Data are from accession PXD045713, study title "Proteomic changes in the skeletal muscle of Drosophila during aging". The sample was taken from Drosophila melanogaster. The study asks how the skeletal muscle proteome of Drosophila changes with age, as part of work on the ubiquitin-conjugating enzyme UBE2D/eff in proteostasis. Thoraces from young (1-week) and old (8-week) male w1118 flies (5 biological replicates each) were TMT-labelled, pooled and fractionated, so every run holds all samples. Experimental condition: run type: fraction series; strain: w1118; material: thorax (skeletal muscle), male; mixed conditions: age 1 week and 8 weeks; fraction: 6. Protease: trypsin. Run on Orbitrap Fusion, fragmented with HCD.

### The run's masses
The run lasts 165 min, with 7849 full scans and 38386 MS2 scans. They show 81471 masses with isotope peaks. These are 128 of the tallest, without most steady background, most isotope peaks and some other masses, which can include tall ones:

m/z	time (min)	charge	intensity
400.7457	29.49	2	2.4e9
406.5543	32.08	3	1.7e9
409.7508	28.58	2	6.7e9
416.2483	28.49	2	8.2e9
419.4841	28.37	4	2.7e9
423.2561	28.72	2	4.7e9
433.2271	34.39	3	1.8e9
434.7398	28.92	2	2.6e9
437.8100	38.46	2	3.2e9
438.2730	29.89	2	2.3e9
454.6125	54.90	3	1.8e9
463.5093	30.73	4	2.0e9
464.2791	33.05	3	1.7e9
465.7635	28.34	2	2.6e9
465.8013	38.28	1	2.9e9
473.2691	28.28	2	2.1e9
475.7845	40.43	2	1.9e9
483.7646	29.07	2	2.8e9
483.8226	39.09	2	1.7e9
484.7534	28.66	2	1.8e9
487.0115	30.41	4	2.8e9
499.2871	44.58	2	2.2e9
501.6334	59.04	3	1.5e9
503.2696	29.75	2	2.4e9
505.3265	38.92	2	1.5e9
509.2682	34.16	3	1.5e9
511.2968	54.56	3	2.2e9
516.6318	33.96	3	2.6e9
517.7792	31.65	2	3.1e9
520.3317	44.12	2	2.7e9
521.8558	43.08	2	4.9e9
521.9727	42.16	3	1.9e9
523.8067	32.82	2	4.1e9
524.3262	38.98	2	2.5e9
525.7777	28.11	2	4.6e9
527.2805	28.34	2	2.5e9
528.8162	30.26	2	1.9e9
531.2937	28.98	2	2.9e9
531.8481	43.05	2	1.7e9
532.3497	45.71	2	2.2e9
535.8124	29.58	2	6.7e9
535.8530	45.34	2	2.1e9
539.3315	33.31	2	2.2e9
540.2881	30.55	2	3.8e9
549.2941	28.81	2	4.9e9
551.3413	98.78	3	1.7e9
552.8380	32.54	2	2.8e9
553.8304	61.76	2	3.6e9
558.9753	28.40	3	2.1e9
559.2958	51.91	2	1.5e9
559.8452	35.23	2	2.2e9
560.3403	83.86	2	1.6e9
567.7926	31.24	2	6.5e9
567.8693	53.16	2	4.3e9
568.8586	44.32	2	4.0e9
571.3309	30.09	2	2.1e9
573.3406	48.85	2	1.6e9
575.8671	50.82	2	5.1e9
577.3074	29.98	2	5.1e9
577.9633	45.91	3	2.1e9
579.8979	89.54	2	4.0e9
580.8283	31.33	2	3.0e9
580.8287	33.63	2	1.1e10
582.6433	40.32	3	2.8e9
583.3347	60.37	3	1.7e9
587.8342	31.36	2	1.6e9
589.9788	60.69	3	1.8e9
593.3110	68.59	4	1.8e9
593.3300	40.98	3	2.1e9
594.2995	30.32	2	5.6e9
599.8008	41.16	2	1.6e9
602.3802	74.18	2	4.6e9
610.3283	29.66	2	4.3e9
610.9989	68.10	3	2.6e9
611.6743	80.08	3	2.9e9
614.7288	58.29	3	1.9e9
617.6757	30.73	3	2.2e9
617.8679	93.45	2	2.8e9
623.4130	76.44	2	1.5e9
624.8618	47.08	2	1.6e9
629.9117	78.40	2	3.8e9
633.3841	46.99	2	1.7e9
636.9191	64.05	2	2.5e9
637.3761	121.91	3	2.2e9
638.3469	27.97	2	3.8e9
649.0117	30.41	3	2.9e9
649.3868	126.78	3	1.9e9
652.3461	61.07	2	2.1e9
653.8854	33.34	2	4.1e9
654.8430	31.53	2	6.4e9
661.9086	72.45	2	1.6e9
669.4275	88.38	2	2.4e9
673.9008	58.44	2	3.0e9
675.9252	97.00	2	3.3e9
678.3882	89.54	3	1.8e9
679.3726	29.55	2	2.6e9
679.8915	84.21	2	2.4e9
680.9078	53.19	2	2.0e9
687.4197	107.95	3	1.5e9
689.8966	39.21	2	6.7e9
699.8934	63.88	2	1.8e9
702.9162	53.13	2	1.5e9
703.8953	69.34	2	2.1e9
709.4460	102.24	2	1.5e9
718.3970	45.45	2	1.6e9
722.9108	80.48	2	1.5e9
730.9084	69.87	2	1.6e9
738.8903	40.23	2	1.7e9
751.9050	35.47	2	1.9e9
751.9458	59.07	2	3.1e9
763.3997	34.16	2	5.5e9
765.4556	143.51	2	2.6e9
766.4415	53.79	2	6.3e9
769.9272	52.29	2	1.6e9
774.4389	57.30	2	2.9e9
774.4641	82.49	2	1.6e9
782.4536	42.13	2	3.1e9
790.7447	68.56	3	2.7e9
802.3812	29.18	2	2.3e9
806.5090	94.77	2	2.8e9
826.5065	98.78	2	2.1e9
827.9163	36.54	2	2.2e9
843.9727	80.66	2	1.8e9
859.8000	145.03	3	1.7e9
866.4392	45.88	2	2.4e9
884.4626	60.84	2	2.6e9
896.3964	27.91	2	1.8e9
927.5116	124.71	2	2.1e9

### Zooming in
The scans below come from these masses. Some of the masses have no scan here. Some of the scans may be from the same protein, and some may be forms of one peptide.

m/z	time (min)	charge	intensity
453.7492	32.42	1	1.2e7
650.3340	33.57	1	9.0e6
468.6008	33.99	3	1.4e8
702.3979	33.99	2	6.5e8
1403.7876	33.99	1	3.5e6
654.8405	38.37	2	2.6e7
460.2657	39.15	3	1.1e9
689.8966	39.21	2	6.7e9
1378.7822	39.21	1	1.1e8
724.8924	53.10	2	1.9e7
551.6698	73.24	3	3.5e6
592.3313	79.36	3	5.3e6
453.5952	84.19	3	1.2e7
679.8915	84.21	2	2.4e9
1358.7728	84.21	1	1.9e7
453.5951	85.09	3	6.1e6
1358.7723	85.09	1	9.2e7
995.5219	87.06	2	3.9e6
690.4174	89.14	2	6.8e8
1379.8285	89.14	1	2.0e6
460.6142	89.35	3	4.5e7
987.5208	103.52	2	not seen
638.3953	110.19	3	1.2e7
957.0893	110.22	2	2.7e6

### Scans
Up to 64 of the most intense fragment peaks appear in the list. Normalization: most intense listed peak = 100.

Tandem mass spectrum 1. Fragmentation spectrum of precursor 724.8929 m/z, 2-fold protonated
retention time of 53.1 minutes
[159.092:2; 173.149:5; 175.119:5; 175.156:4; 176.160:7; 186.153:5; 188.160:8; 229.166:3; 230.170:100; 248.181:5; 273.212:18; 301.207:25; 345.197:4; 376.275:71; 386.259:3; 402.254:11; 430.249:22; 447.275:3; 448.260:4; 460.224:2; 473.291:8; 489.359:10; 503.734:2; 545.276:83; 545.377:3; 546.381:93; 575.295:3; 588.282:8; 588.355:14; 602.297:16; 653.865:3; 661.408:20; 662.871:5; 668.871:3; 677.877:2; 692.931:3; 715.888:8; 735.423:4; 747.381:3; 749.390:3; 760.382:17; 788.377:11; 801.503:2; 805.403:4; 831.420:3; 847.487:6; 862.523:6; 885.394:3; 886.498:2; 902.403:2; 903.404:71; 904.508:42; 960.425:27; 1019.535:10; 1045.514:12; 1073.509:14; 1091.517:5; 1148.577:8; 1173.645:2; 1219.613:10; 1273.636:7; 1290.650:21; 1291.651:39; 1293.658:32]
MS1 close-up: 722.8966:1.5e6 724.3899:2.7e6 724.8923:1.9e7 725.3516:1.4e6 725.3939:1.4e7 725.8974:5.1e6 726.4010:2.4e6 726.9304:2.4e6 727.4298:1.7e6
Peaks accounted for: 376.275 y1; 489.359 y2; 546.381 y3; 661.408 y4; 847.487 y5; 904.508 y6; 1019.535 y7; 1148.577 y8; 301.207 b1; 430.249 b2; 545.276 b3; 602.297 b4; 788.377 b5; 903.404 b6; 960.425 b7; 1073.509 b8; 886.498 y6-H2O; 885.394 b6-H2O; 273.212 a1; 402.254 a2; 760.382 a5; 1045.514 a8; 715.888 precursor-H2O 2+; 159.092 imm. W; 230.170 tag ion
Candidate sequences:
#1 (+229.16)-AEDGWDGIK(+229.16) (99%)

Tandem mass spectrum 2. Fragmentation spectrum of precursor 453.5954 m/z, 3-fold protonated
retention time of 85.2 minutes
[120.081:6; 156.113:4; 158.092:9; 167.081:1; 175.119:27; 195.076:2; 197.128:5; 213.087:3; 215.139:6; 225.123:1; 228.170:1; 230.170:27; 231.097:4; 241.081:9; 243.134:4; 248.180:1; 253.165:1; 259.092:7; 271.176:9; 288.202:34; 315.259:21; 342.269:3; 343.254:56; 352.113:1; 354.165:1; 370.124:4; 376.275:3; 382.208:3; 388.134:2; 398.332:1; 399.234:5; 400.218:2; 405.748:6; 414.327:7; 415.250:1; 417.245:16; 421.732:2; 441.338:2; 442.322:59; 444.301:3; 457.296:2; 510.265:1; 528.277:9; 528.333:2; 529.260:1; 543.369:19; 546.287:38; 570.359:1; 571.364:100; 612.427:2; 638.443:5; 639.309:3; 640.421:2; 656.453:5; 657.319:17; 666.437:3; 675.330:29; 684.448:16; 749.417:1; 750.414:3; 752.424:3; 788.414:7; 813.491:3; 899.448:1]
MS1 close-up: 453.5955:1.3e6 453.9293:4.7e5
Peaks accounted for: 175.119 y1; 288.202 y2; 417.245 y3; 546.287 y4; 675.330 y5; 788.414 y6; 343.254 b1; 442.322 b2; 571.364 b3; 684.448 b4; 813.491 b5; 158.092 y1-NH3; 271.176 y2-NH3; 399.234 y3-H2O; 400.218 y3-NH3; 528.277 y4-H2O; 529.260 y4-NH3; 657.319 y5-H2O; 899.448 y7-H2O; 666.437 b4-H2O; 315.259 a1; 414.327 a2; 543.369 a3; 656.453 a4; 215.139 internal EL-CO; 225.123 internal EL-H2O; 231.097 internal EE-CO; 241.081 internal EE-H2O; 243.134 internal EL; 259.092 internal EE; 370.124 internal EEE-H2O; 388.134 internal EEE; 230.170 tag ion
Candidate sequences:
#1 (+229.16)-IVELEEELR (99%)

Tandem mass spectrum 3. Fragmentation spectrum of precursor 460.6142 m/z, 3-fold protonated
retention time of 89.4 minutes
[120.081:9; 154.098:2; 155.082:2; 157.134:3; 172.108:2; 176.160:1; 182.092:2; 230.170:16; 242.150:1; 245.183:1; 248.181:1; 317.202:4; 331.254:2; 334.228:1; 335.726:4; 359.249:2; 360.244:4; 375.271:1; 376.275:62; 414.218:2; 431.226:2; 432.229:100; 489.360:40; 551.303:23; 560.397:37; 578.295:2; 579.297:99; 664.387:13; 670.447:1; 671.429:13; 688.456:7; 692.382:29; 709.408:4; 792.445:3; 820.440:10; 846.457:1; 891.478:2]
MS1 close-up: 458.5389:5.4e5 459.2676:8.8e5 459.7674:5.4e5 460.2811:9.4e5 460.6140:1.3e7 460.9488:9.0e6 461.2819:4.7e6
Peaks accounted for: 376.275 y1; 489.360 y2; 245.183 y2 2+; 560.397 y3; 688.456 y4; 317.202 b1; 432.229 b2; 579.297 b3; 692.382 b4; 820.440 b5; 891.478 b6; 359.249 y1-NH3; 670.447 y4-H2O; 671.429 y4-NH3; 414.218 b2-H2O; 551.303 a3; 664.387 a4; 792.445 a5; 242.150 internal LQ; 120.081 imm. F; 230.170 tag ion
Candidate sequences:
#1 (+229.16)-SDFLQALK(+229.16) (99%)

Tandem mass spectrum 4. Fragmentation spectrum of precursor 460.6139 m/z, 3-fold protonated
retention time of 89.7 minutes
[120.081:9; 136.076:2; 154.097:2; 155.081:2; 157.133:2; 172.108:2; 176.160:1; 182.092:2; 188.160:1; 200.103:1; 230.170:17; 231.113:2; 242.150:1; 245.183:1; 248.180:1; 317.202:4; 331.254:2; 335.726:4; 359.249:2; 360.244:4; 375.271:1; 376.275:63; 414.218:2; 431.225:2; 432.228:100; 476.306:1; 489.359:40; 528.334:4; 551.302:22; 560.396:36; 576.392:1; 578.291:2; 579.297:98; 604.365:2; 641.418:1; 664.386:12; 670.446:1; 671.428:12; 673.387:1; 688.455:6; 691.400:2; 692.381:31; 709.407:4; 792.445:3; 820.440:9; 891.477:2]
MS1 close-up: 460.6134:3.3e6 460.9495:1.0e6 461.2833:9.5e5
Same precursor as scan 3 and at about the same time. Recurring here: that scan's b4, b5, b6, y1, y2, y2 2+, y3 and y4.
Peaks accounted for: 376.275 y1; 489.359 y2; 245.183 y2 2+; 560.396 y3; 688.455 y4; 317.202 b1; 432.228 b2; 579.297 b3; 692.381 b4; 820.440 b5; 891.477 b6; 359.249 y1-NH3; 670.446 y4-H2O; 671.428 y4-NH3; 414.218 b2-H2O; 551.302 a3; 664.386 a4; 792.445 a5; 172.108 internal QA-CO; 200.103 internal QA; 242.150 internal LQ; 120.081 imm. F; 230.170 tag ion
Candidate sequences:
#1 (+229.16)-SDFLQALK(+229.16) (99%)

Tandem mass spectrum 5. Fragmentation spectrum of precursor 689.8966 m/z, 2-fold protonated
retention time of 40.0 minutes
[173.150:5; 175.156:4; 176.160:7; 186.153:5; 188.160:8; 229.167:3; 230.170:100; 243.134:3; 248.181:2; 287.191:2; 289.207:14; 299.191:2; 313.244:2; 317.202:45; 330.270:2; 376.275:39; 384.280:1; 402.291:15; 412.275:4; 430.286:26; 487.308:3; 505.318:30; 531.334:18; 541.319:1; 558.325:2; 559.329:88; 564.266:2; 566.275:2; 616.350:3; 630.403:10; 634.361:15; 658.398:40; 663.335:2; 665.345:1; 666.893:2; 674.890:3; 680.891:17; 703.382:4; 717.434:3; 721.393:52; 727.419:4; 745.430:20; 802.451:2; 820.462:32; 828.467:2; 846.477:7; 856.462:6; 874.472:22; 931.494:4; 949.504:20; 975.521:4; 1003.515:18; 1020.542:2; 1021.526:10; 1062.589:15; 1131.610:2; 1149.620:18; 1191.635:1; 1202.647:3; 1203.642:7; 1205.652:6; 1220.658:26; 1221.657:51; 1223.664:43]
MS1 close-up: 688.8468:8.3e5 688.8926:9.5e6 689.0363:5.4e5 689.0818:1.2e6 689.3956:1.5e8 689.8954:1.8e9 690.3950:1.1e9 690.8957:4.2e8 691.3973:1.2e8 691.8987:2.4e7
Peaks accounted for: 376.275 y1; 505.318 y2; 634.361 y3; 721.393 y4; 820.462 y5; 949.504 y6; 1062.589 y7; 317.202 b1; 430.286 b2; 559.329 b3; 658.398 b4; 745.430 b5; 874.472 b6; 1003.515 b7; 487.308 y2-H2O; 616.350 y3-H2O; 703.382 y4-H2O; 802.451 y5-H2O; 931.494 y6-H2O; 412.275 b2-H2O; 541.319 b3-H2O; 727.419 b5-H2O; 856.462 b6-H2O; 289.207 a1; 402.291 a2; 531.334 a3; 630.403 a4; 717.434 a5; 846.477 a6; 975.521 a7; 680.891 precursor-H2O 2+; 243.134 internal LE; 230.170 tag ion
Candidate sequences:
#1 (+229.16)-SLEVSEEK(+229.16) (99%)

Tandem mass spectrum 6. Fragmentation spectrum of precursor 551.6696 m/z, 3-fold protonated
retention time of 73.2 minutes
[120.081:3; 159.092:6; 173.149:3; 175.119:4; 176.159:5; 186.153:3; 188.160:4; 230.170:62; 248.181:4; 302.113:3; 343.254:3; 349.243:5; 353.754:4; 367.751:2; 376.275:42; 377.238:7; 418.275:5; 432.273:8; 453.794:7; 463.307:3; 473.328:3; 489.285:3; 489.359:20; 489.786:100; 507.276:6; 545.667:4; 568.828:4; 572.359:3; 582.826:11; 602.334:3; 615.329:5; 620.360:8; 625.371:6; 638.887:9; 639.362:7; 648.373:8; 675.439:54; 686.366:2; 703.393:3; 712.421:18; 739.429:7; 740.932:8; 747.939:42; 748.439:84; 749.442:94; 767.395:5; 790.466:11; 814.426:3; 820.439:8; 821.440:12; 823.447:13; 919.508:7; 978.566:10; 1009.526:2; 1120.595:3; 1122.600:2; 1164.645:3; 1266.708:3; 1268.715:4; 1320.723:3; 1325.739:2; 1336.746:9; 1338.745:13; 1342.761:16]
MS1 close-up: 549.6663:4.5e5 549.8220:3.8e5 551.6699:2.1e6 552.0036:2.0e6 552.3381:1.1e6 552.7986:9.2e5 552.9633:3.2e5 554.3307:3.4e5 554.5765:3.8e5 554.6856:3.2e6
Peaks accounted for: 376.275 y1; 489.359 y2; 675.439 y3; 790.466 y4; 919.508 y5; 638.887 y6 2+; 377.238 b1; 367.751 b2 2+; 432.273 b3 2+; 978.566 b4; 489.786 b4 2+; 1164.645 b5; 582.826 b5 2+; 639.362 b6 2+; 349.243 a1; 545.667 precursor-H2O 3+; 602.334 internal K(+229.16)ED; 120.081 imm. F; 159.092 imm. W; 230.170 tag ion
Candidate sequences:
#1 (+229.16)-FK(+229.16)EDWLK(+229.16) (99%)

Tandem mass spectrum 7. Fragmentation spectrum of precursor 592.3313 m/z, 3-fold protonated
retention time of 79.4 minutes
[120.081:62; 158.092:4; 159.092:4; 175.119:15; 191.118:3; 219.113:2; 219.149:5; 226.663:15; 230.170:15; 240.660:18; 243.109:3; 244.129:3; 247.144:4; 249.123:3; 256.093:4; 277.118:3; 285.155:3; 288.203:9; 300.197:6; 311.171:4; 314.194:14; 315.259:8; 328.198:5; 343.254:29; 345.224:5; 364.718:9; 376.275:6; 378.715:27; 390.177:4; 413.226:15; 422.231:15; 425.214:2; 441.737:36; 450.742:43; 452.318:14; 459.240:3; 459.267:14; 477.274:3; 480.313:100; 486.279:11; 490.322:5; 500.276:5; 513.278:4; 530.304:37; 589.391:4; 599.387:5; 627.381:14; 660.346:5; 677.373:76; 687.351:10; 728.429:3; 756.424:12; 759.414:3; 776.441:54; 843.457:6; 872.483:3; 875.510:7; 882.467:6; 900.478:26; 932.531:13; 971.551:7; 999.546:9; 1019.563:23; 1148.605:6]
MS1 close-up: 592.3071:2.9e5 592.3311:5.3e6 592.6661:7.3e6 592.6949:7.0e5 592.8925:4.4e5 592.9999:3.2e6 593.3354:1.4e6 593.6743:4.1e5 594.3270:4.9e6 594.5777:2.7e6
Peaks accounted for: 175.119 y1; 288.203 y2; 345.224 y3; 459.267 y4; 530.304 y5; 677.373 y6; 776.441 y7; 875.510 y8; 932.531 y9; 1019.563 y10; 1148.605 y11; 343.254 b1; 480.313 b2; 240.660 b2 2+; 627.381 b3; 314.194 b3 2+; 756.424 b4; 378.715 b4 2+; 843.457 b5; 422.231 b5 2+; 900.478 b6; 450.742 b6 2+; 999.546 b7; 500.276 b7 2+; 158.092 y1-NH3; 328.198 y3-NH3; 513.278 y5-NH3; 660.346 y6-NH3; 759.414 y7-NH3; 413.226 b5-H2O 2+; 882.467 b6-H2O; 441.737 b6-H2O 2+; 315.259 a1; 452.318 a2; 599.387 a3; 728.429 a4; 872.483 a6; 971.551 a7; 191.118 internal FA-CO; 219.113 internal FA; 219.149 internal VF-CO; 243.109 internal ANG; 244.129 internal SGV; 247.144 internal VF; 249.123 internal FE-CO; 277.118 internal FE; 285.155 internal NGI; 390.177 internal FANG; 120.081 imm. F; 230.170 tag ion
Candidate sequences:
#1 (+229.16)-LHFESGVVFANGIR (99%)

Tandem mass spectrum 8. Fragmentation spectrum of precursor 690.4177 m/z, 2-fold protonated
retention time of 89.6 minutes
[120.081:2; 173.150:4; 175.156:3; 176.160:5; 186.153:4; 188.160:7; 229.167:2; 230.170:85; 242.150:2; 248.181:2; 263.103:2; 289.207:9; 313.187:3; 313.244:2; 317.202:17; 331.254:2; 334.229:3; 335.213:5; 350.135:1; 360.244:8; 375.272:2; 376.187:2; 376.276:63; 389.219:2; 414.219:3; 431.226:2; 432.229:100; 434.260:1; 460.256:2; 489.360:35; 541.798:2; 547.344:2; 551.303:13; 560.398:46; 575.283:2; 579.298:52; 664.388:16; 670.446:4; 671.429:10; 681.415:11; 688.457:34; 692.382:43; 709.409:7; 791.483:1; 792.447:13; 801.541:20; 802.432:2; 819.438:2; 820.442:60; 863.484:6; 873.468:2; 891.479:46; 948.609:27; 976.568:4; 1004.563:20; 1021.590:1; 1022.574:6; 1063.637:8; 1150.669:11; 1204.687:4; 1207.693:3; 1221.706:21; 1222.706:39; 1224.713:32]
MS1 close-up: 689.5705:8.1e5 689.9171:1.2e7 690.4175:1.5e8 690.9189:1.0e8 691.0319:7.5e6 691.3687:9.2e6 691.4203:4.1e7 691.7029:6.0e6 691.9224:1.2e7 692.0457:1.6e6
Same neutral mass as scan 3, at another charge and at about the same time. The peaks in common include scan 3's b3, b4, b5, b6, y1, y2, y3 and y4.
Peaks accounted for: 376.276 y1; 489.360 y2; 560.398 y3; 688.457 y4; 801.541 y5; 948.609 y6; 1063.637 y7; 317.202 b1; 432.229 b2; 579.298 b3; 692.382 b4; 820.442 b5; 891.479 b6; 1004.563 b7; 670.446 y4-H2O; 671.429 y4-NH3; 414.219 b2-H2O; 802.432 b5-H2O; 873.468 b6-H2O; 289.207 a1; 551.303 a3; 664.388 a4; 792.447 a5; 863.484 a6; 976.568 a7; 681.415 precursor-H2O 2+; 242.150 internal LQ; 263.103 internal DF; 313.187 internal LQA; 376.187 internal DFL; 389.219 internal FLQ; 460.256 internal FLQA; 120.081 imm. F; 230.170 tag ion
Candidate sequences:
#1 (+229.16)-SDFLQALK(+229.16) (99%)

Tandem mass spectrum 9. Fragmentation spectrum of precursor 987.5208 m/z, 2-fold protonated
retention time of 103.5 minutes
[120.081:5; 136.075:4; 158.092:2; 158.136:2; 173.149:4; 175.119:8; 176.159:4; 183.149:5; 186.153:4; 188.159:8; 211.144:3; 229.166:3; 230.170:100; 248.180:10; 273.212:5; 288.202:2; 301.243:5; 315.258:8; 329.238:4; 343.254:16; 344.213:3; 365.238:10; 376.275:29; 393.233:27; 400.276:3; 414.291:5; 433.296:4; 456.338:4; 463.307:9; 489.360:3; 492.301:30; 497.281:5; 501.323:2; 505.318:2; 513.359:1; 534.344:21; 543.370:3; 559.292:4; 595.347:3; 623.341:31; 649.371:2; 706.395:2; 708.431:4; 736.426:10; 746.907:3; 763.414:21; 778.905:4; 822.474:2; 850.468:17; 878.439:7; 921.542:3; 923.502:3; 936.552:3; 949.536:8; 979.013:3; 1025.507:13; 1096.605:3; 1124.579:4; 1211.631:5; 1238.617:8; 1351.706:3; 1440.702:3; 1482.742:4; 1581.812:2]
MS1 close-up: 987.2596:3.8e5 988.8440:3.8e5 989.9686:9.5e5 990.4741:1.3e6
Peaks accounted for: 376.275 y1; 463.307 y2; 534.344 y3; 649.371 y4; 706.395 y5; 763.414 y6; 878.439 y7; 1025.507 y8; 1124.579 y9; 1238.617 y10; 1351.706 y11; 1482.742 y12; 1581.812 y13; 393.233 b1; 492.301 b2; 623.341 b3; 736.426 b4; 850.468 b5; 949.536 b6; 1096.605 b7; 1211.631 b8; 1440.702 b11; 365.238 a1; 595.347 a3; 708.431 a4; 822.474 a5; 921.542 a6; 979.013 precursor-NH3 2+; 120.081 imm. F; 136.075 imm. Y; 230.170 tag ion
Candidate sequences:
#1 (+229.16)-YVMINVFDGGDASK(+229.16) (99%)

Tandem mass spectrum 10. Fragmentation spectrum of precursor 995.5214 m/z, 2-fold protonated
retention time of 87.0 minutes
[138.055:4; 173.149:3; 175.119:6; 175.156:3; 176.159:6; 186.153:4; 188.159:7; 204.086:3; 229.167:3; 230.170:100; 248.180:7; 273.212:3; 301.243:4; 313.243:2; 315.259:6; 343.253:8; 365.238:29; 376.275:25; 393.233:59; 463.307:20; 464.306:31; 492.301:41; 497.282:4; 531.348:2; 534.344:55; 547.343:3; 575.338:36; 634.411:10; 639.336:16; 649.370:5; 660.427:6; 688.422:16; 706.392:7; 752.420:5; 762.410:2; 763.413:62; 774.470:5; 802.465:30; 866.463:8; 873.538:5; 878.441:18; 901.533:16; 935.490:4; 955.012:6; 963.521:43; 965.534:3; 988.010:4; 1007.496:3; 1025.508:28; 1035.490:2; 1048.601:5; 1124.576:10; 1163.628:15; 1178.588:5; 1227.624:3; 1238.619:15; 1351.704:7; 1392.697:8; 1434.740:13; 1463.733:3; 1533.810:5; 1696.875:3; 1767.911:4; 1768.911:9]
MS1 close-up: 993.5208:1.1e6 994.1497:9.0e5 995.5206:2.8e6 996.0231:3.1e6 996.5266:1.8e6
Compared with scan 9, this peptide measures about 16.00 Da heavier. The peaks in common include that scan's y4, y5, y6, y7, y8, y9, y10 and y11. Moved by the same mass: scan 9's b3 to 639.336, b4 to 752.420, b5 to 866.463, b6 to 965.534, b8 to 1227.624.
Peaks accounted for: 376.275 y1; 463.307 y2; 534.344 y3; 649.370 y4; 706.392 y5; 763.413 y6; 878.441 y7; 1025.508 y8; 1124.576 y9; 1238.619 y10; 1351.704 y11; 393.233 b1; 492.301 b2; 639.336 b3; 752.420 b4; 866.463 b5; 965.534 b6; 1227.624 b8; 1007.496 y8-H2O; 1434.740 y12-CH4SO; 1533.810 y13-CH4SO; 575.338 b3-CH4SO; 688.422 b4-CH4SO; 802.465 b5-CH4SO; 901.533 b6-CH4SO; 1048.601 b7-CH4SO; 1163.628 b8-CH4SO; 1392.697 b11-CH4SO; 1463.733 b12-CH4SO; 365.238 a1; 464.306 a2; 963.521 precursor-CH4SO 2+; 230.170 tag ion
Candidate sequences:
#1 (+229.16)-YVM(+15.99)INVFDGGDASK(+229.16) (99%)

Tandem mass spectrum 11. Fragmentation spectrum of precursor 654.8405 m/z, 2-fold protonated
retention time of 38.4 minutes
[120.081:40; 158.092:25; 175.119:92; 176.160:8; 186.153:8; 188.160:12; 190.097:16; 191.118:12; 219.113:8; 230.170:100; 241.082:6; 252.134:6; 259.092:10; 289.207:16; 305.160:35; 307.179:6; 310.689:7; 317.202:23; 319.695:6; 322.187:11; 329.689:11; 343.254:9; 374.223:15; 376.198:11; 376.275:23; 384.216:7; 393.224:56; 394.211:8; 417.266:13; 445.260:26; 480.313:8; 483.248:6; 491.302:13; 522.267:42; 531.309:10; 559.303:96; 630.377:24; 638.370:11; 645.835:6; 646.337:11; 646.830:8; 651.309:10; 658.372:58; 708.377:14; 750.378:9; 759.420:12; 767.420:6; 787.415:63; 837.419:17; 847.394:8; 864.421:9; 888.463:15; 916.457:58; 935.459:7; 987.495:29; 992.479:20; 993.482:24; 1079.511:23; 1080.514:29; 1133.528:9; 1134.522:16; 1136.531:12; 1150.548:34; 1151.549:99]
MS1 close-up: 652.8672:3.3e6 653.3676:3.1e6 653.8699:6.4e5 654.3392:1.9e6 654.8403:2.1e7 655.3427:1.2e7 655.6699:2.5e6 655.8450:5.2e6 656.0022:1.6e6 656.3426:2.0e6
Peaks accounted for: 175.119 y1; 322.187 y2; 393.224 y3; 522.267 y4; 651.309 y5; 750.378 y6; 864.421 y7; 935.459 y8; 992.479 y9; 317.202 b1; 374.223 b2; 445.260 b3; 559.303 b4; 658.372 b5; 787.415 b6; 916.457 b7; 987.495 b8; 158.092 y1-NH3; 305.160 y2-NH3; 376.198 y3-NH3; 847.394 y7-NH3; 289.207 a1; 417.266 a3; 531.309 a4; 630.377 a5; 759.420 a6; 888.463 a7; 645.835 precursor-H2O 2+; 191.118 internal AF-CO; 219.113 internal AF; 241.082 internal EE-H2O; 259.092 internal EE; 120.081 imm. F; 230.170 tag ion; 993.482 y9 isotope
Candidate sequences:
#1 (+229.16)-SGANVEEAFR (99%)

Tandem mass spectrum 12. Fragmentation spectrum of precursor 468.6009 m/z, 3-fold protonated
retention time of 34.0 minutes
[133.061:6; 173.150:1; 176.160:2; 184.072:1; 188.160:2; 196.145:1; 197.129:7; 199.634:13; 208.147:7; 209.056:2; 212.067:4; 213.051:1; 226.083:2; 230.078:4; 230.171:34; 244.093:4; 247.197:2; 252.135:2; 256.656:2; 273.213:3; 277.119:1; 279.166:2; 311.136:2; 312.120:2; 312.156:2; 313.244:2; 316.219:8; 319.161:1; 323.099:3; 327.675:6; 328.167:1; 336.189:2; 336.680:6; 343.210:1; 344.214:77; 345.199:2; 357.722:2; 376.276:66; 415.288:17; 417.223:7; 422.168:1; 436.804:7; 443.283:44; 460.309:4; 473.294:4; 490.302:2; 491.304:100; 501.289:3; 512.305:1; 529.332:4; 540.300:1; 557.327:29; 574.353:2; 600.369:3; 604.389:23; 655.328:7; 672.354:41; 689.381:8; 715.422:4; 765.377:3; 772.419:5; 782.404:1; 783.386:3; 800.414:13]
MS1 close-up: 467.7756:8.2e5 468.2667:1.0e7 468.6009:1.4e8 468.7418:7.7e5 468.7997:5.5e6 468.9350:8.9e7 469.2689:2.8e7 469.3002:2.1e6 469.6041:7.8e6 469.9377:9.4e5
Peaks accounted for: 376.276 y1; 491.304 y2; 604.389 y3; 344.214 b1; 443.283 b2; 557.327 b3; 672.354 b4; 800.414 b5; 473.294 y2-H2O; 715.422 y4-NH3; 357.722 y4-H2O 2+; 540.300 b3-NH3; 655.328 b4-NH3; 782.404 b5-H2O; 783.386 b5-NH3; 316.219 a1; 415.288 a2; 529.332 a3; 772.419 a5; 230.078 internal ND; 244.093 internal DQ; 230.171 tag ion
Candidate sequences:
#1 (+229.16)-NVNDQIDK(+229.16) (99%)

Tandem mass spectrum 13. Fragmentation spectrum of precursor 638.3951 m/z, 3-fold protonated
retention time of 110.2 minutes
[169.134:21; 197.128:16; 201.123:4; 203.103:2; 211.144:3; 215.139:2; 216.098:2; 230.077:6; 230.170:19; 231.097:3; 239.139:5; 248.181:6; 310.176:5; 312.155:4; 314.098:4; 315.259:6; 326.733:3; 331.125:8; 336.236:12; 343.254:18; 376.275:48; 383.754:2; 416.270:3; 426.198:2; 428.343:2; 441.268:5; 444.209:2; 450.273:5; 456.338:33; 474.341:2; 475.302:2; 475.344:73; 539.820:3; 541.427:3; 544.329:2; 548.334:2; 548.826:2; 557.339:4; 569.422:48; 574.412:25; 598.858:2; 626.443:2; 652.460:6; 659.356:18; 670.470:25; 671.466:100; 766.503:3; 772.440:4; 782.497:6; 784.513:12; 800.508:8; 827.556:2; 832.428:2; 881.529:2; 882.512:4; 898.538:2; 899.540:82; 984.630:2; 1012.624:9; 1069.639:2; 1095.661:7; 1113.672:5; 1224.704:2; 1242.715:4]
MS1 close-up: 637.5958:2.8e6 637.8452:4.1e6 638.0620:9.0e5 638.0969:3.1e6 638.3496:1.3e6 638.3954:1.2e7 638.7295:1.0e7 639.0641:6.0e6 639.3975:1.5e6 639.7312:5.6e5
Peaks accounted for: 376.275 y1; 475.344 y2; 574.412 y3; 671.466 y4; 336.236 y4 2+; 800.508 y5; 343.254 b1; 456.338 b2; 569.422 b3; 670.470 b4; 784.513 b5; 899.540 b6; 1012.624 b7; 1113.672 b8; 1242.715 b9; 782.497 y5-H2O; 652.460 b4-H2O; 766.503 b5-H2O; 881.529 b6-H2O; 882.512 b6-NH3; 1095.661 b8-H2O; 1224.704 b9-H2O; 315.259 a1; 428.343 a2; 541.427 a3; 984.630 a7; 169.134 internal PV-CO; 197.128 internal PV; 203.103 internal TE-CO; 215.139 internal LT; 216.098 internal TN; 230.077 internal ND; 231.097 internal TE; 331.125 internal TND; 444.209 internal LTND; 230.170 tag ion
Candidate sequences:
#1 (+229.16)-ILLTNDLTEPVVK(+229.16) (99%)

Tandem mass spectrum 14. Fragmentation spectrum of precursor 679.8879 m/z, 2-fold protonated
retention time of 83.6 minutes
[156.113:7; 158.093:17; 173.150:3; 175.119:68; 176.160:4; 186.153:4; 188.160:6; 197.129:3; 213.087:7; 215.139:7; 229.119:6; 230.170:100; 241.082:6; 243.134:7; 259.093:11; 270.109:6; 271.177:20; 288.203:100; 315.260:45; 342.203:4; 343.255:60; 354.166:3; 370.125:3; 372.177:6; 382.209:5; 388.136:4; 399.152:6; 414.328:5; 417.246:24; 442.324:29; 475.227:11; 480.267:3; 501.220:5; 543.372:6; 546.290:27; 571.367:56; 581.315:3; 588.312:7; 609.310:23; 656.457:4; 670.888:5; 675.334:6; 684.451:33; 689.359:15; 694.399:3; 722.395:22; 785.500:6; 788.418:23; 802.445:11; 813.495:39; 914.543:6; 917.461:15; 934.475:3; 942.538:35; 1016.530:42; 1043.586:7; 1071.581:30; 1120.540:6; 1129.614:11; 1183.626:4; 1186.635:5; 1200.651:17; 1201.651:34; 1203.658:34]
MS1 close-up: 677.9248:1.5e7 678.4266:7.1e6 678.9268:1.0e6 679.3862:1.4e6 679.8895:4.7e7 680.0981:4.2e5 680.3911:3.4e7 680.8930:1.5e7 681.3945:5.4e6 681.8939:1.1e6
The same neutral mass as scan 2, in a different charge state, but 2 min earlier. The peaks in common include scan 2's b4, b5, y1, y2, y3, y4, y5 and y6.
Peaks accounted for: 175.119 y1; 288.203 y2; 417.246 y3; 546.290 y4; 675.334 y5; 788.418 y6; 917.461 y7; 1016.530 y8; 343.255 b1; 442.324 b2; 571.367 b3; 684.451 b4; 813.495 b5; 942.538 b6; 1071.581 b7; 158.093 y1-NH3; 271.177 y2-NH3; 315.260 a1; 414.328 a2; 543.372 a3; 656.457 a4; 785.500 a5; 914.543 a6; 1043.586 a7; 670.888 precursor-H2O 2+; 215.139 internal EL-CO; 229.119 internal VE; 241.082 internal EE-H2O; 243.134 internal EL; 259.093 internal EE; 342.203 internal VEL; 354.166 internal ELE-H2O; 370.125 internal EEE-H2O; 372.177 internal ELE; 388.136 internal EEE; 501.220 internal ELEE; 230.170 tag ion
Candidate sequences:
#1 (+229.16)-IVELEEELR (99%)

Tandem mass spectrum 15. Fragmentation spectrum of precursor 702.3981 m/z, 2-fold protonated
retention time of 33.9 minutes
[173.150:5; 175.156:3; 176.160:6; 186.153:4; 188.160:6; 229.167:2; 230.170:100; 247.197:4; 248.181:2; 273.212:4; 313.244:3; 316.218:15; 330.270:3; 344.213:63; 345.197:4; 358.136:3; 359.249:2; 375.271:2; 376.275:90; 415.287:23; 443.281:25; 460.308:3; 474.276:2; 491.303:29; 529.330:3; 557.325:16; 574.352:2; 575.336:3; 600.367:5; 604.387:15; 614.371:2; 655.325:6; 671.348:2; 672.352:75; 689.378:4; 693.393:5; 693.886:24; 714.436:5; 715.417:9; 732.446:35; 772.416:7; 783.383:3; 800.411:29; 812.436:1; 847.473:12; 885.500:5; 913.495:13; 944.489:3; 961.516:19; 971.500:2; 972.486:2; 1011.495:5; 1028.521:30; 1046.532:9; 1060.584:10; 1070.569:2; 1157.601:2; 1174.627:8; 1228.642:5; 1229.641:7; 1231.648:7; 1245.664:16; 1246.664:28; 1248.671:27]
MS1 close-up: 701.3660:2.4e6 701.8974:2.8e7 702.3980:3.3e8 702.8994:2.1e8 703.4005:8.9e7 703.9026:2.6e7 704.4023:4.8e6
Same neutral mass as scan 12, in a different charge state and at about the same time. The peaks in common include scan 12's b1, b2, b3, b4, b5, y1, y2 and y3.
Peaks accounted for: 376.275 y1; 491.303 y2; 604.387 y3; 732.446 y4; 847.473 y5; 961.516 y6; 1060.584 y7; 344.213 b1; 443.281 b2; 557.325 b3; 672.352 b4; 800.411 b5; 913.495 b6; 1028.521 b7; 359.249 y1-NH3; 474.276 y2-NH3; 714.436 y4-H2O; 715.417 y4-NH3; 944.489 y6-NH3; 655.325 b4-NH3; 783.383 b5-NH3; 1011.495 b7-NH3; 316.218 a1; 415.287 a2; 529.330 a3; 772.416 a5; 885.500 a6; 693.393 precursor-H2O 2+; 693.886 precursor-NH3 2+; 358.136 internal NDQ; 230.170 tag ion
Candidate sequences:
#1 (+229.16)-NVNDQIDK(+229.16) (99%)

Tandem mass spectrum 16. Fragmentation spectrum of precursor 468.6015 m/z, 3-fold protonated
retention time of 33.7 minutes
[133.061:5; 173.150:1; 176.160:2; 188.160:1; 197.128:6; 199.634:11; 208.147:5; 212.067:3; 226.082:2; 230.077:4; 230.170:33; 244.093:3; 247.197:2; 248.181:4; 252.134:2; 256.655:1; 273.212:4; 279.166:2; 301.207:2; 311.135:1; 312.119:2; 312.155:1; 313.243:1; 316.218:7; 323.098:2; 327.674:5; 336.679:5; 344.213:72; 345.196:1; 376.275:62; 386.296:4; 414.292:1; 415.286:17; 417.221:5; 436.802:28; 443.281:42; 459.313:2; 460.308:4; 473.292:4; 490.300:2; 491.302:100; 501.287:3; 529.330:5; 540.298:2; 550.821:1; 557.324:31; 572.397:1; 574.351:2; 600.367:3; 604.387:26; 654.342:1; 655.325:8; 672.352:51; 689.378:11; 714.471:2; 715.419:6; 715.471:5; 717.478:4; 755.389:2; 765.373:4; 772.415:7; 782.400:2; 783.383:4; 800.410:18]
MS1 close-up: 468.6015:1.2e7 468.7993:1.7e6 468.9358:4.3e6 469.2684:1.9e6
Same neutral mass as scan 15, at another charge and at about the same time. Recurring here: that scan's b1, b2, b3, b4, b5, y1, y2 and y3.
Peaks accounted for: 376.275 y1; 491.302 y2; 604.387 y3; 344.213 b1; 443.281 b2; 557.324 b3; 672.352 b4; 800.410 b5; 473.292 y2-H2O; 715.419 y4-NH3; 540.298 b3-NH3; 654.342 b4-H2O; 655.325 b4-NH3; 782.400 b5-H2O; 783.383 b5-NH3; 316.218 a1; 415.286 a2; 529.330 a3; 772.415 a5; 230.077 internal ND; 244.093 internal DQ; 230.170 tag ion
Candidate sequences:
#1 (+229.16)-NVNDQIDK(+229.16) (99%)

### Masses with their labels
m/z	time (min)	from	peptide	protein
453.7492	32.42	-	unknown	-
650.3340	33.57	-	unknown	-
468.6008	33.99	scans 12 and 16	(+229.16)-NVNDQIDK(+229.16)	Mitofilin
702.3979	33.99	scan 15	(+229.16)-NVNDQIDK(+229.16)	Mitofilin
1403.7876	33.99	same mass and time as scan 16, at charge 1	(+229.16)-NVNDQIDK(+229.16)	Mitofilin
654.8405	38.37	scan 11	(+229.16)-SGANVEEAFR	Rab39
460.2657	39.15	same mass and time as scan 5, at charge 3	(+229.16)-SLEVSEEK(+229.16)	Tm1 (or a close relative)
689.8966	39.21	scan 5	(+229.16)-SLEVSEEK(+229.16)	Tm1 (or a close relative)
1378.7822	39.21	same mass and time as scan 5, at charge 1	(+229.16)-SLEVSEEK(+229.16)	Tm1 (or a close relative)
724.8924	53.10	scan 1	(+229.16)-AEDGWDGIK(+229.16)	Rab39
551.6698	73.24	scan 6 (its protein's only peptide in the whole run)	(+229.16)-FK(+229.16)EDWLK(+229.16)	5PtaseI (rests on one peptide)
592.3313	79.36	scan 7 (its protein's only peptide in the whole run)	(+229.16)-LHFESGVVFANGIR	GstE6 (rests on one peptide)
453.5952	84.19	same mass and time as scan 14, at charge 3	(+229.16)-IVELEEELR	Tm1
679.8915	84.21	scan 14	(+229.16)-IVELEEELR	Tm1
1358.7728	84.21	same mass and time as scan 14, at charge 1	(+229.16)-IVELEEELR	Tm1
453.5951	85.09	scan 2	(+229.16)-IVELEEELR	Tm1
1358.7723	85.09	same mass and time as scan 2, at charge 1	(+229.16)-IVELEEELR	Tm1
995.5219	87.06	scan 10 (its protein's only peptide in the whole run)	(+229.16)-YVM(+15.99)INVFDGGDASK(+229.16)	janA (rests on one peptide)
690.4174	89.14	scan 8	(+229.16)-SDFLQALK(+229.16)	Mitofilin
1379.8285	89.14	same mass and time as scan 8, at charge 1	(+229.16)-SDFLQALK(+229.16)	Mitofilin
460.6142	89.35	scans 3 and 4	(+229.16)-SDFLQALK(+229.16)	Mitofilin
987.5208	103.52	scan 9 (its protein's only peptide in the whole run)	(+229.16)-YVMINVFDGGDASK(+229.16)	janA (rests on one peptide)
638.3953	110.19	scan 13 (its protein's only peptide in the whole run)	(+229.16)-ILLTNDLTEPVVK(+229.16)	anon-35F/36A (rests on one peptide)
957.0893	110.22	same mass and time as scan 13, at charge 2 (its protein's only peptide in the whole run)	(+229.16)-ILLTNDLTEPVVK(+229.16)	anon-35F/36A (rests on one peptide)

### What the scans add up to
- Scans 1 and 11: 2 peptides of RE37651p (Rab39, Q8SYS5). These scans cover residues 160-169 and 186-194 of its 218 residues.
- Scans 2, 5 and 14: 2 peptides of Tropomyosin-1, isoforms 33/34 (Tm1, P49455). These scans cover residues 190-198 and 206-213 of its 518 residues. 1 of the peptides could also come from a close relative.
- Scans 3, 4, 8, 12, 15 and 16: 2 peptides of MICOS complex subunit Mic60 (Mitofilin, P91928). These scans cover residues 128-135 and 687-694 of its 739 residues.